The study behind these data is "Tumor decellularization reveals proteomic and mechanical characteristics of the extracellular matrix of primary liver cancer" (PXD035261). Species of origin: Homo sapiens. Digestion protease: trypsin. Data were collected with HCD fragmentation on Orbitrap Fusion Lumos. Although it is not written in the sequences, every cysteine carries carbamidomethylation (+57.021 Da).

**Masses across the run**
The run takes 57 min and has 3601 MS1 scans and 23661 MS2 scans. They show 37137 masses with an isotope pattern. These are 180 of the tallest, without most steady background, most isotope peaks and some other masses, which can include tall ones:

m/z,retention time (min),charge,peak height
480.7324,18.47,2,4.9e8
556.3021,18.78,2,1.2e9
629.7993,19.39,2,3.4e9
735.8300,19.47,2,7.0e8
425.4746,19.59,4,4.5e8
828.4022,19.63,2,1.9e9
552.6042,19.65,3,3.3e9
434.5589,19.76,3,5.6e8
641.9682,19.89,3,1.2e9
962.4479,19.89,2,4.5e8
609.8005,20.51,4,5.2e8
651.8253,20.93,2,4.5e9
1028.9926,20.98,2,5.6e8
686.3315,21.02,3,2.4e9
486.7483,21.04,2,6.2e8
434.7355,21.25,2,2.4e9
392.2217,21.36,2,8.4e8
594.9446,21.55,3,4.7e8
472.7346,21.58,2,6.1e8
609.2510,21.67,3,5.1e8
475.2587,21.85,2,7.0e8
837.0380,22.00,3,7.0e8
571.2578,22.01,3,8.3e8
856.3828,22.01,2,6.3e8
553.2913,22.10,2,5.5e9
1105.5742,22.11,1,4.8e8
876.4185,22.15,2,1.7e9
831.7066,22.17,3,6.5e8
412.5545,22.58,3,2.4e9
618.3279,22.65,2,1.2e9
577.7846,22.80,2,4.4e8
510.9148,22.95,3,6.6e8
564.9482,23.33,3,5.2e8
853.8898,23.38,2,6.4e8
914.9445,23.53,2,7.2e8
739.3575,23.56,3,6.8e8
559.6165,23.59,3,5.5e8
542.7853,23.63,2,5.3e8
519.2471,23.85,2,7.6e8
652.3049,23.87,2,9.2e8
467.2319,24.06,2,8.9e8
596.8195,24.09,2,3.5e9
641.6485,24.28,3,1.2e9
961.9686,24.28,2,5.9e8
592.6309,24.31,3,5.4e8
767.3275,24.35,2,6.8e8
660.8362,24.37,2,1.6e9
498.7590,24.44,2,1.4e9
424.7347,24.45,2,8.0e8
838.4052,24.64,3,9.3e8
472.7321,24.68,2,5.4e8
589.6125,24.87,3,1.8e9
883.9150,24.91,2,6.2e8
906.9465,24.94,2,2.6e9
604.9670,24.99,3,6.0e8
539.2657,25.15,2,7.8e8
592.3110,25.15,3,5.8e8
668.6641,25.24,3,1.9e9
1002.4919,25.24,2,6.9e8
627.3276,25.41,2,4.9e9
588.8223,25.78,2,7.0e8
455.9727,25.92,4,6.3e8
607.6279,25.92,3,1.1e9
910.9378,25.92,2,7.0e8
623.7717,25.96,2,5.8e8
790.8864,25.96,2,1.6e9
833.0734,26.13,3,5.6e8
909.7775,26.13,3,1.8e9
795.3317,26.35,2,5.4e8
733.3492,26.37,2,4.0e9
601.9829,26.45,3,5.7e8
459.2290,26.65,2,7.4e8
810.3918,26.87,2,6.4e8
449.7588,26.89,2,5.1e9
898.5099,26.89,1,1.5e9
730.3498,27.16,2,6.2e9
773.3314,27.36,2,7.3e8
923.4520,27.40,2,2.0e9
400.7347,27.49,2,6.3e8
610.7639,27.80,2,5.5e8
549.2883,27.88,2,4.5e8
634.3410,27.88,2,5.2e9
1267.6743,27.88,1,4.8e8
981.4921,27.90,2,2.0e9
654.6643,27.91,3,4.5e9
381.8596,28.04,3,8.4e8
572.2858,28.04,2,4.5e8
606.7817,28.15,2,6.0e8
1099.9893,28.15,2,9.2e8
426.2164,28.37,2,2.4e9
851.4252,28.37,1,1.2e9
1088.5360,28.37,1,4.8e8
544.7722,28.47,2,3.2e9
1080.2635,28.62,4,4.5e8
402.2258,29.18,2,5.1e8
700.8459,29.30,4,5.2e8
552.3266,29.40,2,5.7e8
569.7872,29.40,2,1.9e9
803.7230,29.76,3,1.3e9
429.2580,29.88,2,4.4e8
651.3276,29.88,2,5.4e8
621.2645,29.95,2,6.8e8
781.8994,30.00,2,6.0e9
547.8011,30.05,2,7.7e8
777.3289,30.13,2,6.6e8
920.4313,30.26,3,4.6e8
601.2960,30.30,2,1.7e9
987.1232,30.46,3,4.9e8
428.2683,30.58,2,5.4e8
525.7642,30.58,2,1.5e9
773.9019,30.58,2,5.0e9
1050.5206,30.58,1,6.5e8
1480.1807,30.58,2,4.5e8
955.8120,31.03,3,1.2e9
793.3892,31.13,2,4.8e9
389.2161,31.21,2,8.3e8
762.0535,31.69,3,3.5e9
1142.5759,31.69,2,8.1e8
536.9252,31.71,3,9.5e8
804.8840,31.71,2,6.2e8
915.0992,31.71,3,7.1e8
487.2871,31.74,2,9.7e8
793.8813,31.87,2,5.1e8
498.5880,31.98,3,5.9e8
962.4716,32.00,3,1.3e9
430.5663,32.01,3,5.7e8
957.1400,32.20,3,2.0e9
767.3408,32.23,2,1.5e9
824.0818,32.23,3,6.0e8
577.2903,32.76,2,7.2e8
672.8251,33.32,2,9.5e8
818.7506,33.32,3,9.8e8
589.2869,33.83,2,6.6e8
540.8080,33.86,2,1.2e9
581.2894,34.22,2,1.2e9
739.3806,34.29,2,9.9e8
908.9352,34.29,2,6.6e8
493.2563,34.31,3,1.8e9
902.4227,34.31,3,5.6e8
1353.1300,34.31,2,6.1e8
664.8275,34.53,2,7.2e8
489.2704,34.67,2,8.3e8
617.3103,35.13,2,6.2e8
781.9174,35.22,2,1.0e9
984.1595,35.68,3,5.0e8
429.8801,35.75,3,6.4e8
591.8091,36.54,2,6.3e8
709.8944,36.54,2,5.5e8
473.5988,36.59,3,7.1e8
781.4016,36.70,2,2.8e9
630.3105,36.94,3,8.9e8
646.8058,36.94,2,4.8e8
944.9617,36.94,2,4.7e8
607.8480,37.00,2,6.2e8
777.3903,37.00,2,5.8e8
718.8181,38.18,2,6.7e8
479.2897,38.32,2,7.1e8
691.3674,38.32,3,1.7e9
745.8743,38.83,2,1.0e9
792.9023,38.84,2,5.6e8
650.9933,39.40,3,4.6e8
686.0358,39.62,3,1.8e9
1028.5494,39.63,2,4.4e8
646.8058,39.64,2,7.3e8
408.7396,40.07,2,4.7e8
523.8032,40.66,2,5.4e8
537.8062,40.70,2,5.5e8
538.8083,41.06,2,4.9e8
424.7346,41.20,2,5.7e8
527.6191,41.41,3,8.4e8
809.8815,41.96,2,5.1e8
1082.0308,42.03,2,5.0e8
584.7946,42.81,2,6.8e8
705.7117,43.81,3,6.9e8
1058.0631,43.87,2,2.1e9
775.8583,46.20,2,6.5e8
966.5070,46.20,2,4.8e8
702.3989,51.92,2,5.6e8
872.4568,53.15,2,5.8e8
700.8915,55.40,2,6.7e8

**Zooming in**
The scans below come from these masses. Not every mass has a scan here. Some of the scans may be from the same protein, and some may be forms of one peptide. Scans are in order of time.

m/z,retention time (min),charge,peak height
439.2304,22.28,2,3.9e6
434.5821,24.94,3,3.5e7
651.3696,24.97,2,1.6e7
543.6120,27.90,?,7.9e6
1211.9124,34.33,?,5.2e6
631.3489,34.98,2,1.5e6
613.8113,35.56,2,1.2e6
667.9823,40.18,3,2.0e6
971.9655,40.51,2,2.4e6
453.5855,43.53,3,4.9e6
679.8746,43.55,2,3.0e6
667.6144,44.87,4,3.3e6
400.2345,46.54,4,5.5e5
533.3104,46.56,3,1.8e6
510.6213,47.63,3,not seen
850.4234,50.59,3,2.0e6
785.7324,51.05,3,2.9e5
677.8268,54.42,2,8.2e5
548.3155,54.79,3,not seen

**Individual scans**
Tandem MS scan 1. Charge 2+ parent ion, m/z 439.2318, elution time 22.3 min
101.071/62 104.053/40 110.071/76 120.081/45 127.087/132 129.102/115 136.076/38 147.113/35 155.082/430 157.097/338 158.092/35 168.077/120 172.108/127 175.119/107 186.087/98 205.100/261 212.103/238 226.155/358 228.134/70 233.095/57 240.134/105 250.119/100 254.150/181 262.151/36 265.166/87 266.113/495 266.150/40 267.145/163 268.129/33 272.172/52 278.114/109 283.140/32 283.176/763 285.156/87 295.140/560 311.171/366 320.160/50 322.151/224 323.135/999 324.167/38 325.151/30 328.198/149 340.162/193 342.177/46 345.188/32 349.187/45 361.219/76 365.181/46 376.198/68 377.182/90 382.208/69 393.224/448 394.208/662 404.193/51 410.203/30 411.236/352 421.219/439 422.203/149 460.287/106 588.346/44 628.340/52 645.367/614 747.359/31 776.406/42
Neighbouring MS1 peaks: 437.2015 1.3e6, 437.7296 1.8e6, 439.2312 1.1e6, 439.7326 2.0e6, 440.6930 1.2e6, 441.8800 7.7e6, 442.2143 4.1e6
Best hit: TMGQVVSR [probable, 90%]
Ions assigned:
101.07 → immonium Q
104.05 → immonium M
158.09 → y1-NH3
175.12 → y1
205.10 → a2
233.10 → b2
262.15 → y2
361.22 → y3
460.29 → y4
588.35 → y5
628.34 → y6-NH3
645.37 → y6
776.41 → y7

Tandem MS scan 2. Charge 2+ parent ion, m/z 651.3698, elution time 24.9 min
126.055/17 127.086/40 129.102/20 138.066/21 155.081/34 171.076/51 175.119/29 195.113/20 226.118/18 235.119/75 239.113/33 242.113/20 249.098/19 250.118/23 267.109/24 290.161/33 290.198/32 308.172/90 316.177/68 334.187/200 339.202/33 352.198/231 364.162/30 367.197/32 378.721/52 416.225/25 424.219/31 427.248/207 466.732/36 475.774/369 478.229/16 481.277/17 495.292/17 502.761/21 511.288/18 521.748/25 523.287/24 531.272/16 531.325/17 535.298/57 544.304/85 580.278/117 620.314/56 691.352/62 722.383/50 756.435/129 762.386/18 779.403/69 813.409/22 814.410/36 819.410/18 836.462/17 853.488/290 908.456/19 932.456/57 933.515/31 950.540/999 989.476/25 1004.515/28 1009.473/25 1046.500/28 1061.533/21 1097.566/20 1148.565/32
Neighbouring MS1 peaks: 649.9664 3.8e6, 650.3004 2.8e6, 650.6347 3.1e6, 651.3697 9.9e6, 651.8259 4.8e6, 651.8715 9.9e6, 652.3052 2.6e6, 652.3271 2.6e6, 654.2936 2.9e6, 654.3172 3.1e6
Best hit: ITHPPPQAALTR [confident, 99%]
Ions assigned:
175.12 → y1
195.11 → internal PP
226.12 → internal PQ
235.12 → internal HP
239.11 → internal TH
334.19 → b3-H2O
352.20 → b3
378.72 → y7++
427.25 → y8++
475.77 → y9++
481.28 → internal PQAAL
531.33 → y5
535.30 → y10-H2O++
544.30 → y10++
756.44 → y7
836.46 → y8-NH3
853.49 → y8
933.52 → y9-NH3
950.54 → y9

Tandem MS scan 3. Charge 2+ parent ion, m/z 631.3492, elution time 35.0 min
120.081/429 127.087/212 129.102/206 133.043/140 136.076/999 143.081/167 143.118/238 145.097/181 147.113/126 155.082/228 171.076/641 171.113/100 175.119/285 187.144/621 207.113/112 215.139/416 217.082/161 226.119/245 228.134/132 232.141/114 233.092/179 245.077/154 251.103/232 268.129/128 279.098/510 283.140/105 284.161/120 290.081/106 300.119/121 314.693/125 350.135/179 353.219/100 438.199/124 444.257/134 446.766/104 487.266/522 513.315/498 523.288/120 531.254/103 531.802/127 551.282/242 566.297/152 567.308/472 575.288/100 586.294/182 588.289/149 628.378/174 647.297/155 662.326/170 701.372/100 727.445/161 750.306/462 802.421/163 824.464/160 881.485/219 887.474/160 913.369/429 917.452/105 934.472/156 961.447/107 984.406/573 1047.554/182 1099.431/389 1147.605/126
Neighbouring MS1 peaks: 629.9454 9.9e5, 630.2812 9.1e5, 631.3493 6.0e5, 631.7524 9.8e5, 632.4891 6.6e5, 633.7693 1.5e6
Best hit: TLLAEHHITNL [unlikely, 35%]; else other [likely, 65%]
Ions assigned:
187.14 → a2
215.14 → b2
228.13 → y2-H2O
802.42 → b7
917.45 → y8-NH3
934.47 → y8
1047.55 → y9

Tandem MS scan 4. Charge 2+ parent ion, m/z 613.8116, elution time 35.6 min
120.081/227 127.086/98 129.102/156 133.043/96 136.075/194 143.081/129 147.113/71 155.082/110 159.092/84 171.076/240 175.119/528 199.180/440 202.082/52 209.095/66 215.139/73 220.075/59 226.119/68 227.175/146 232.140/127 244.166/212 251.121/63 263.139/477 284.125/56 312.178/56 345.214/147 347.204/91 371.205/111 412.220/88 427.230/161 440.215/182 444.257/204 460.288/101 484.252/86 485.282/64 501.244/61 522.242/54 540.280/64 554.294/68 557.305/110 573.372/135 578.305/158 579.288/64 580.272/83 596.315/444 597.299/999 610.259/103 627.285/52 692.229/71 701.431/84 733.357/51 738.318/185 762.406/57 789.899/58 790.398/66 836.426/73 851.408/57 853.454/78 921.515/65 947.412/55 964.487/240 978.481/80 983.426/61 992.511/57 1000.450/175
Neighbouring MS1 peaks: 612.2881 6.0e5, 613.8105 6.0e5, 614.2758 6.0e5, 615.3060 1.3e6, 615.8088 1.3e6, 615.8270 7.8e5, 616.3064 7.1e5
Best hit: LLDTAGHQQPF [possible, 40%]; else other [possible, 60%]
Ions assigned:
120.08 → immonium F
199.18 → a2
227.18 → b2
263.14 → y2
501.24 → y4-H2O
836.43 → b8
964.49 → b9
983.43 → y9-NH3
1000.45 → y9

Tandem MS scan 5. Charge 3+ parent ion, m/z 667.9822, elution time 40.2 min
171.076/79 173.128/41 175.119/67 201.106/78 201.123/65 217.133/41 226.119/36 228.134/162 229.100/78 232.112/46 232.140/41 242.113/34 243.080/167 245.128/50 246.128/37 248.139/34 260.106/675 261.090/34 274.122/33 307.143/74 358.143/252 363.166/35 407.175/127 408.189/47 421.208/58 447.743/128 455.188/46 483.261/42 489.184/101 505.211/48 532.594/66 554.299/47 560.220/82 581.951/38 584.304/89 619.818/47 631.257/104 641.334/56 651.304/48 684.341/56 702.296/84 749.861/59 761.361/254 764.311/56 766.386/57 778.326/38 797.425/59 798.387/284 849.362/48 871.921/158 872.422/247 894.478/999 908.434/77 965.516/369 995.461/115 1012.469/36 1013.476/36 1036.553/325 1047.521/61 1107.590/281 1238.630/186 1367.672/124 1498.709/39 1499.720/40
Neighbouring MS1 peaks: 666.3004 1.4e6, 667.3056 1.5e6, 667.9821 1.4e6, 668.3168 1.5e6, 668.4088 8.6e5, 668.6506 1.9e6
Best hit: MQFPMEMAAAPGRP(+15.99)GPP(+15.99)GK [likely, 65%]; else other [unlikely, 35%]
Ions assigned:
171.08 → internal P(+15.99)G
201.11 → internal PM-CO
217.13 → internal FP-CO
226.12 → internal APG
229.10 → internal PM
232.11 → a2
243.08 → b2-NH3
245.13 → internal FP
260.11 → b2
261.09 → internal ME
274.12 → internal MAA
358.14 → internal PME
407.18 → b3
447.74 → y9++
483.26 → y10++
489.18 → internal PMEM
505.21 → internal FPME
532.59 → y16+++
554.30 → y12++
560.22 → internal PMEMA
584.30 → y6
619.82 → y13++
631.26 → internal PMEMAA
684.34 → y14++
749.86 → y15++
764.31 → b6
797.43 → y8
798.39 → y16++
871.92 → y17++
872.42 → y17++ isotope
894.48 → y9
965.52 → y10
1036.55 → y11
1107.59 → y12
1238.63 → y13
1367.67 → y14
1498.71 → y15
1499.72 → y15 isotope

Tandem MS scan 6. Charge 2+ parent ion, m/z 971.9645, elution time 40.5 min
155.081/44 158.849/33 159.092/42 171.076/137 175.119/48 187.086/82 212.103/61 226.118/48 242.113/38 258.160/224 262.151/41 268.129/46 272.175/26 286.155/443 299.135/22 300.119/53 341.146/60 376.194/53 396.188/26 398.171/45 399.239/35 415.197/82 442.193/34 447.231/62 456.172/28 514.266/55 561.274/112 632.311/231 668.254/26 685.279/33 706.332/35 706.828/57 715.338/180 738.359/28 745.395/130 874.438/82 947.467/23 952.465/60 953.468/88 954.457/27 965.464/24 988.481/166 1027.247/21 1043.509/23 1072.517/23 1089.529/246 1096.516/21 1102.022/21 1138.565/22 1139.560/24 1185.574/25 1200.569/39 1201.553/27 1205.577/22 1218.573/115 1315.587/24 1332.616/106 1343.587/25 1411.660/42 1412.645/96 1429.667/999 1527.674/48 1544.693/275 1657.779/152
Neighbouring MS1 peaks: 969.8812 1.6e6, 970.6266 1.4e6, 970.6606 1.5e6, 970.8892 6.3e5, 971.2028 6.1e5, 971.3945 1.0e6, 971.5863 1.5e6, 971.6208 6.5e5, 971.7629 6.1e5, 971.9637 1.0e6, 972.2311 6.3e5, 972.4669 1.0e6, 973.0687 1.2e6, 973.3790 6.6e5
Best hit: VWLDPNETNEIANANSR [confident, 99%]
Ions assigned:
159.09 → immonium W
175.12 → y1
212.10 → internal PN
258.16 → a2
262.15 → y2
286.16 → b2
341.15 → internal PNE
376.19 → y3
399.24 → b3
415.20 → internal WLD
442.19 → internal PNET
447.23 → y4
456.17 → internal DPNE
514.27 → b4
561.27 → y5
632.31 → y6
685.28 → internal PNETNE
706.33 → y13-H2O++
706.83 → y13-NH3++
715.34 → y13++
745.40 → y7
874.44 → y8
988.48 → y9
1089.53 → y10
1200.57 → y11-H2O
1201.55 → y11-NH3
1218.57 → y11
1315.59 → y12-NH3
1332.62 → y12
1411.66 → y13-H2O
1412.65 → y13-NH3
1429.67 → y13
1527.67 → y14-NH3
1544.69 → y14
1657.78 → y15

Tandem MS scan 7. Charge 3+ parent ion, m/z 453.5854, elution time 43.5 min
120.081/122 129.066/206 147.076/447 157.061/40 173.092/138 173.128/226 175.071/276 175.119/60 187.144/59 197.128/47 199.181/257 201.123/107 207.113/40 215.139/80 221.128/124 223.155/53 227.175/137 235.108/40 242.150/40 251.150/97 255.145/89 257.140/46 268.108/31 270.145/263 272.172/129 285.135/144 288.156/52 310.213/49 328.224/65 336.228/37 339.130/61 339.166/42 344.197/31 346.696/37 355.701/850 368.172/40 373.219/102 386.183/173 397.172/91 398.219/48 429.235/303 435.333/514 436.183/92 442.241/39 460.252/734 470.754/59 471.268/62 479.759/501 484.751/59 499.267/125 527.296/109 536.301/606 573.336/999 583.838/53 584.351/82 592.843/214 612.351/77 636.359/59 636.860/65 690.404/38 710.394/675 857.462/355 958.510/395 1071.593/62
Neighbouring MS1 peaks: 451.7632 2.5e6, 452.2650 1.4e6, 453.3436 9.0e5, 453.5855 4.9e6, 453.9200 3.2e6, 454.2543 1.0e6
Best hit: SSLLTFHLSTPR [confident, 99%]
Ions assigned:
120.08 → immonium F
147.08 → a2
157.06 → b2-H2O
173.13 → internal SL-CO
175.07 → b2
175.12 → y1
187.14 → internal LT-CO
197.13 → internal LT-H2O
199.18 → internal LL-CO
201.12 → internal SL
215.14 → internal LT
223.16 → internal HL-CO
227.18 → internal LL
251.15 → internal HL
255.15 → y2-NH3
257.14 → internal FH-CO
270.15 → b3-H2O
272.17 → y2
285.14 → internal FH
288.16 → b3
310.21 → internal LLT-H2O
328.22 → internal LLT
346.70 → y6-H2O++
355.70 → y6++
368.17 → internal TFH-H2O
373.22 → y3
386.18 → internal TFH
398.22 → internal FHL
429.24 → y7++
442.24 → y4-H2O
460.25 → y4
470.75 → y8-H2O++
479.76 → y8++
499.27 → internal LTFH
527.30 → y9-H2O++
536.30 → y9++
573.34 → y5
583.84 → y10-H2O++
592.84 → y10++
636.36 → y11++
636.86 → y11++ isotope
710.39 → y6
857.46 → y7
958.51 → y8
1071.59 → y9

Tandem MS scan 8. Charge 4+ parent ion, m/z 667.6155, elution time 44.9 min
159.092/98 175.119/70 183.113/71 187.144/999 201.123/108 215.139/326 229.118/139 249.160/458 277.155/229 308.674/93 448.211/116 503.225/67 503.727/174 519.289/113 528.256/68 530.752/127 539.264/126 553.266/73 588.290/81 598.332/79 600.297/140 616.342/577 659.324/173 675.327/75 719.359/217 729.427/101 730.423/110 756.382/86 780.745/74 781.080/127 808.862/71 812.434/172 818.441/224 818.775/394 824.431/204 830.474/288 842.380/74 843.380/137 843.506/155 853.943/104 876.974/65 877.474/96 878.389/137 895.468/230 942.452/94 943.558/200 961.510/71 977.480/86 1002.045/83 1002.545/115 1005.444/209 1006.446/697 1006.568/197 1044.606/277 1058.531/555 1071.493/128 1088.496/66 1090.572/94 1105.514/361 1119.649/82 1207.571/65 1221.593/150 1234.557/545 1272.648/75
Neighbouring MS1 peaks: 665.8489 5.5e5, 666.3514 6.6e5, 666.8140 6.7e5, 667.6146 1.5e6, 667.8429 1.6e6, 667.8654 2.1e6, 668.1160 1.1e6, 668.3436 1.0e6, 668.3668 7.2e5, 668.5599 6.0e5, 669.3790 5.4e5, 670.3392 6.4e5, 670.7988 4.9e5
Best hit: TLLAEHHITNLGWHTLTLPSSGLR [probable, 90%]
Ions assigned:
159.09 → immonium W
175.12 → y1
187.14 → a2
215.14 → b2
308.67 → y6++
519.29 → y5
598.33 → y6-H2O
616.34 → y6
729.43 → y7
780.75 → y21+++
781.08 → y21+++ isotope
818.44 → y22+++
818.78 → y22+++ isotope
830.47 → y8
853.94 → b15-H2O++
876.97 → y16++
877.47 → y16++ isotope
943.56 → y9
1002.05 → y18++
1002.55 → y18++ isotope
1044.61 → y10

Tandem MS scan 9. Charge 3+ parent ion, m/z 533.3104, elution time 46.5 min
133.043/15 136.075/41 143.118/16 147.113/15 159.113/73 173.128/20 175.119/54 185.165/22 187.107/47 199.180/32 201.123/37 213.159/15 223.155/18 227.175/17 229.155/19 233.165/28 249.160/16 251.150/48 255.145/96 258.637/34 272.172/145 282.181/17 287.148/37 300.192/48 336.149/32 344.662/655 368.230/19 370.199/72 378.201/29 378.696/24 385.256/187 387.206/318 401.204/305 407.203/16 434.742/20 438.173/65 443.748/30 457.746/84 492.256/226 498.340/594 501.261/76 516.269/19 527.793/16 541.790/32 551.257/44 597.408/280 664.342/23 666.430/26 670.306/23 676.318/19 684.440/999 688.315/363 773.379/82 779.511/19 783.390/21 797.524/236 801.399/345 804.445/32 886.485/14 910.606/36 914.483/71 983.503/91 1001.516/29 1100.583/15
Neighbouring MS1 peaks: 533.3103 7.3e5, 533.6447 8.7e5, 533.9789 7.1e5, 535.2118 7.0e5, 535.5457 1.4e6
Best hit: HLHQGDILSVIIPR [confident, 99%]
Ions assigned:
159.11 → internal SV-CO
173.13 → internal LS-CO
175.12 → y1
185.17 → internal VI-CO
187.11 → internal SV
199.18 → internal IL-CO
201.12 → internal LS
213.16 → internal VI
223.16 → a2
227.18 → internal IL
251.15 → b2
255.15 → y2-NH3
258.64 → b4++
272.17 → y2
282.18 → internal LSV-H2O
287.15 → b5++
300.19 → internal LSV
336.15 → b6-NH3++
344.66 → b6++
368.23 → y3-NH3
370.20 → b3-H2O
385.26 → y3
401.20 → b7++
438.17 → internal HQGD
457.75 → b8++
492.26 → b9-H2O++
498.34 → y4
501.26 → b9++
516.27 → b4
541.79 → b10-H2O++
597.41 → y5
666.43 → y6-H2O
670.31 → b6-H2O
684.44 → y6
688.32 → b6
779.51 → y7-H2O
783.39 → b7-H2O
797.52 → y7
801.40 → b7
886.49 → a8
910.61 → y8
914.48 → b8
983.50 → b9-H2O
1001.52 → b9
1100.58 → b10

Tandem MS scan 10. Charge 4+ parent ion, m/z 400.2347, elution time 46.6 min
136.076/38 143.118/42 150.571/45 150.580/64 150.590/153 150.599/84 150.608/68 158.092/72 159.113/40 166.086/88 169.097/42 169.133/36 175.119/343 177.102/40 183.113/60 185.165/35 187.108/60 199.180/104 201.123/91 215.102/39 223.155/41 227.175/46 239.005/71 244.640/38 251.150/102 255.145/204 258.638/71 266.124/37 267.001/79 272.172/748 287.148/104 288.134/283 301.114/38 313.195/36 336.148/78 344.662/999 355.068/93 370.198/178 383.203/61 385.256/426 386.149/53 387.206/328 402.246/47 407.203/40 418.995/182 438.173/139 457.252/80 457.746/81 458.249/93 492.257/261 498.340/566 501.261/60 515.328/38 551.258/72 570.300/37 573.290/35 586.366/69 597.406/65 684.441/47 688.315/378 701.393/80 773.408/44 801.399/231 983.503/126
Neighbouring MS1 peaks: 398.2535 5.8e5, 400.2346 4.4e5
The same neutral mass as scan 9, in a different charge state and at about the same time. The peaks in common include that scan's b8++, b9++, y1, y2, y3, y4, y5 and y6.
Best hit: HLHQGDILSVIIPR [confident, 99%]
Ions assigned:
158.09 → y1-NH3
159.11 → internal SV-CO
169.10 → internal SV-H2O
175.12 → y1
183.11 → internal LS-H2O
187.11 → internal SV
199.18 → internal IL-CO
201.12 → internal LS
223.16 → a2
227.18 → internal IL
251.15 → b2
255.15 → y2-NH3
258.64 → b4++
266.12 → internal HQ
272.17 → y2
287.15 → b5++
301.11 → internal QGD
336.15 → b6-NH3++
344.66 → b6++
370.20 → b3-H2O
385.26 → y3
438.17 → internal HQGD
457.75 → b8++
458.25 → b8++ isotope
492.26 → b9-H2O++
498.34 → y4
501.26 → b9++
573.29 → b5
597.41 → y5
684.44 → y6
688.32 → b6
773.41 → a7
801.40 → b7
983.50 → b9-H2O

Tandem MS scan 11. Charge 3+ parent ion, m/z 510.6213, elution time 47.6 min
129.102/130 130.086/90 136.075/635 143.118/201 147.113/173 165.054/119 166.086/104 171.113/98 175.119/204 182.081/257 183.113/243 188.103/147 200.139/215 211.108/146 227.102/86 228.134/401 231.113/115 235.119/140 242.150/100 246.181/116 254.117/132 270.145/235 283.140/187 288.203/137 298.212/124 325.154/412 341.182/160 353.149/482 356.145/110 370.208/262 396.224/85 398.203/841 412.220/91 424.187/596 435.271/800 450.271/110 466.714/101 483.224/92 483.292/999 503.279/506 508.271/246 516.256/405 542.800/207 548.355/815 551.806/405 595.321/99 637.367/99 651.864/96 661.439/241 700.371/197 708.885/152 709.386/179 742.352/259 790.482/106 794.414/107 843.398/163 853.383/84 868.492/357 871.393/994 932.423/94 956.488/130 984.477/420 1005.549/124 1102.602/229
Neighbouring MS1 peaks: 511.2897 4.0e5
Best hit: LNLSPHGTFLGFVK [confident, 99%]
Ions assigned:
129.10 → y1-H2O
130.09 → y1-NH3
147.11 → y1
200.14 → a2
211.11 → b2-NH3
228.13 → b2
246.18 → y2
412.22 → internal NLSP
450.27 → y4
503.28 → y9++
508.27 → b5-NH3
542.80 → y10-H2O++
551.81 → y10++
595.32 → y11++
651.86 → y12++
700.37 → y13-NH3++
708.89 → y13++
709.39 → y13++ isotope
868.49 → y8
1005.55 → y9
1102.60 → y10

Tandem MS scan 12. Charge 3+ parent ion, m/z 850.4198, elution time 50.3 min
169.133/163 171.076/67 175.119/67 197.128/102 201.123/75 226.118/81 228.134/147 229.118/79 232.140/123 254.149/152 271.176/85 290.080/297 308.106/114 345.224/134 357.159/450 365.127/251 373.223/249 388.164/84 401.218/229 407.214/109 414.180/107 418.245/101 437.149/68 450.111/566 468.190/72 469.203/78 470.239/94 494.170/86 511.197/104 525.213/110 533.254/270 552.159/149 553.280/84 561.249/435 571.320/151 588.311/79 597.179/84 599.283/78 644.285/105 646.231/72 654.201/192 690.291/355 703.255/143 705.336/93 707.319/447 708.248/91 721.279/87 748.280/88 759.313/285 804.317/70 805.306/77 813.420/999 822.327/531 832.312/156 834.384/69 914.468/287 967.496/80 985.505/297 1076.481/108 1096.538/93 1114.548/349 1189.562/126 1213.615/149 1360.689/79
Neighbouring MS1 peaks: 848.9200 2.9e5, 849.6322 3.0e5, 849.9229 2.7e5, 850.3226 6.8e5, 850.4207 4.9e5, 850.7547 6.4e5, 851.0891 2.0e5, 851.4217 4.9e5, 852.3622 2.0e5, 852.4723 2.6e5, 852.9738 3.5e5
Best hit: VQCFGLEQGGLFVEATPQQDIGR [confident, 99%]
Ions assigned:
175.12 → y1
228.13 → b2
232.14 → y2
345.22 → y3
365.13 → internal CFG
388.16 → b3
407.21 → y7++
469.20 → internal PQQD
588.31 → y5
705.34 → b6
813.42 → y7
834.38 → b7
914.47 → y8
967.50 → y9-H2O
985.51 → y9
1076.48 → b10
1096.54 → y10-H2O
1114.55 → y10
1189.56 → b11
1213.62 → y11
1360.69 → y12

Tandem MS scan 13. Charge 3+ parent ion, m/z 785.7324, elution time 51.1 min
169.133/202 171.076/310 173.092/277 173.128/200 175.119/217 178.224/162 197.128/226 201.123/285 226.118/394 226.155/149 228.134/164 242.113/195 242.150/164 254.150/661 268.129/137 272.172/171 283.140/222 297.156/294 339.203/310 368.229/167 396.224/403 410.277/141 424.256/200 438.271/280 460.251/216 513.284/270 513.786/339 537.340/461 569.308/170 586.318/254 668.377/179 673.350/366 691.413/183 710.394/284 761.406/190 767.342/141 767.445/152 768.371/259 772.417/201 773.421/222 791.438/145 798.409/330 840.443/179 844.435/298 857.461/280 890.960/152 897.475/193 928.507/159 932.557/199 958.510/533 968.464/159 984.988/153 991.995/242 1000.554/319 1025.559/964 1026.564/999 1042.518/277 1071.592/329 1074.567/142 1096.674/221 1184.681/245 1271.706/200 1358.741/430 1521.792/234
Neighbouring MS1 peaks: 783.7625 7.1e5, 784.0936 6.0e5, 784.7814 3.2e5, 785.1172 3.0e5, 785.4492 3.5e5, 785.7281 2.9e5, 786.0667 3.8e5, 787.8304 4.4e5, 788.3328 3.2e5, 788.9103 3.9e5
Against scan 7, the neutral mass is about 996.44 Da heavier. Shared peaks include that scan's y1, y2, y4, y6, y7, y8 and y9.
Best hit: ATVTDSTSAYSSLLTFHLSTPR [confident, 99%]
Ions assigned:
173.09 → b2
175.12 → y1
254.15 → b3-H2O
272.17 → y2
460.25 → y4
710.39 → y6
761.41 → y13++
840.44 → y15++
857.46 → y7
890.96 → y16++
958.51 → y8
992.00 → b19++
1042.52 → b20++
1071.59 → y9
1184.68 → y10
1271.71 → y11
1358.74 → y12
1521.79 → y13

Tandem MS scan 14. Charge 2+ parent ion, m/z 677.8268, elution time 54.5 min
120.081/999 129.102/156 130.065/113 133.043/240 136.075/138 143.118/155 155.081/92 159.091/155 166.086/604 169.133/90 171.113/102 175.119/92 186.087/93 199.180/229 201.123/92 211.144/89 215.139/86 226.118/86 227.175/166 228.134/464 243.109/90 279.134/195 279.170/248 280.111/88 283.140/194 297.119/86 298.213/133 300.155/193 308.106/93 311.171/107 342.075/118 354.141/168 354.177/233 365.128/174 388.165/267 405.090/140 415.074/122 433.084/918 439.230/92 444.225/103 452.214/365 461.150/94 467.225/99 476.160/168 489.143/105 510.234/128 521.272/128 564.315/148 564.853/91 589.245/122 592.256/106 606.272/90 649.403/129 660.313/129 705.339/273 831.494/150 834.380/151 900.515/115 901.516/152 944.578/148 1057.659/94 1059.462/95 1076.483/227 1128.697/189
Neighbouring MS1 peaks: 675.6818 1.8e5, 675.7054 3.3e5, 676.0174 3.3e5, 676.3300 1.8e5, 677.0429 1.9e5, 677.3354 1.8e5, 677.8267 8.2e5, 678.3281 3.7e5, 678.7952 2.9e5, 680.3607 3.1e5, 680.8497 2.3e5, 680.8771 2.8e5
Against scan 12, this peptide measures about 1194.60 Da lighter. The peaks in common include that scan's b2, b3, b6, b7 and b10. Shifted by that mass: that scan's y12 to 166.09 (y1 here).
Best hit: VQCFGLEQGGLF [confident, 99%]
Ions assigned:
120.08 → immonium F
133.04 → immonium C(cam)
166.09 → y1
228.13 → b2
243.11 → internal QGG
279.17 → y2
300.16 → internal GLE
365.13 → internal CFG
388.17 → b3
521.27 → y5
592.26 → b5
705.34 → b6
834.38 → b7
1059.46 → b10-NH3
1076.48 → b10

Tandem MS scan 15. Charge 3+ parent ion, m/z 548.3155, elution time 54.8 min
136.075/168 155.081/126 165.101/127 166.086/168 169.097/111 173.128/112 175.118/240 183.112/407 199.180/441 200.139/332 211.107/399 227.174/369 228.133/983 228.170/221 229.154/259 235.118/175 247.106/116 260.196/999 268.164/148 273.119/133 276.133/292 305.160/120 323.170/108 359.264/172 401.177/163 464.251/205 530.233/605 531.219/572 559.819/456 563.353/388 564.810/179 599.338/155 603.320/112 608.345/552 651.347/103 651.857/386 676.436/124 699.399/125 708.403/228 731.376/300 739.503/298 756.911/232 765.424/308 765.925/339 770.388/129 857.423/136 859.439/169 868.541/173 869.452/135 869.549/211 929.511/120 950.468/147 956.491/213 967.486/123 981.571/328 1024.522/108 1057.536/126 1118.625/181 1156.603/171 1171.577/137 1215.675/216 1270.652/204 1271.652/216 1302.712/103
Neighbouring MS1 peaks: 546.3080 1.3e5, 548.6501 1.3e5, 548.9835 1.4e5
Compared with scan 11, this peptide measures about 113.08 Da heavier. Shared peaks include that scan's b2. Shifted by that mass: scan 11's y1 to 260.20 (y2 here), y2 to 359.26 (y3 here), y4 to 563.35 (y5 here), y8 to 981.57 (y9 here), y9 to 1118.63 (y10 here).
Best hit: LNLSPHGTFLGFVKL [confident, 99%]
Ions assigned:
200.14 → a2
211.11 → b2-NH3
228.13 → b2
228.17 → internal VK
235.12 → internal PH
260.20 → y2
323.17 → b6-NH3++
359.26 → y3
559.82 → y10++
563.35 → y5
599.34 → y11-H2O++
608.35 → y11++
651.86 → y12++
676.44 → y6
699.40 → y13-H2O++
708.40 → y13++
756.91 → y14-NH3++
765.42 → y14++
765.93 → y14++ isotope
950.47 → b9-NH3
981.57 → y9
1118.63 → y10
1215.68 → y11
1302.71 → y12

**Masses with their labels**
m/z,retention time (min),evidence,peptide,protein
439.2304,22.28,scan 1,TMGQVVSR,TNFSF13 (or a close relative)
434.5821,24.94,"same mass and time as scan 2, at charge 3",ITHPPPQAALTR,INHBE
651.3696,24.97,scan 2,ITHPPPQAALTR,INHBE
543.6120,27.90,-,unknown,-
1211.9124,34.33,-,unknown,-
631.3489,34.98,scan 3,TLLAEHHITNL (only a guess),"INHBE, if the peptide is right"
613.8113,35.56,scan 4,LLDTAGHQQPF (only a guess),"INHBE, if the peptide is right"
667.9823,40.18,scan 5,MQFPMEMAAAPGRP(+15.99)GPP(+15.99)GK (uncertain),"COL16A1, if the peptide is right"
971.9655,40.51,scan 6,VWLDPNETNEIANANSR,RPL19
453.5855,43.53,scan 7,SSLLTFHLSTPR,INHBE
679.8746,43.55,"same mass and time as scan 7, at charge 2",SSLLTFHLSTPR,INHBE
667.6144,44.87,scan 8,TLLAEHHITNLGWHTLTLPSSGLR,INHBE
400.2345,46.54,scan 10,HLHQGDILSVIIPR,TNFSF13 (or a close relative)
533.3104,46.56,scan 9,HLHQGDILSVIIPR,TNFSF13 (or a close relative)
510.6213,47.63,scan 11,LNLSPHGTFLGFVK,TNFSF13 (or a close relative)
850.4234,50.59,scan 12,VQCFGLEQGGLFVEATPQQDIGR,METRNL
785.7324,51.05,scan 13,ATVTDSTSAYSSLLTFHLSTPR,INHBE
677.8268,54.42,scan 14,VQCFGLEQGGLF,METRNL
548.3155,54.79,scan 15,LNLSPHGTFLGFVKL,TNFSF13 (or a close relative)

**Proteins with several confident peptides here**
- Scans 1, 9, 10, 11 and 15: 4 peptides of Tumor necrosis factor ligand superfamily member 13 (TNFSF13, O75888). These scans cover residues 177-184, 218-231 and 236-250 of its 250 residues. Each could also come from a close relative.
- Scans 2, 7, 8 and 13: 4 peptides of Inhibin beta E chain (INHBE, P58166). These scans cover residues 63-74, 96-117 and 156-179 of its 350 residues. Scans 3 and 4 may belong here too.
- Scans 12 and 14: 2 peptides of Meteorin-like protein (METRNL, Q641Q3). These scans cover residues 141-163 of its 311 residues.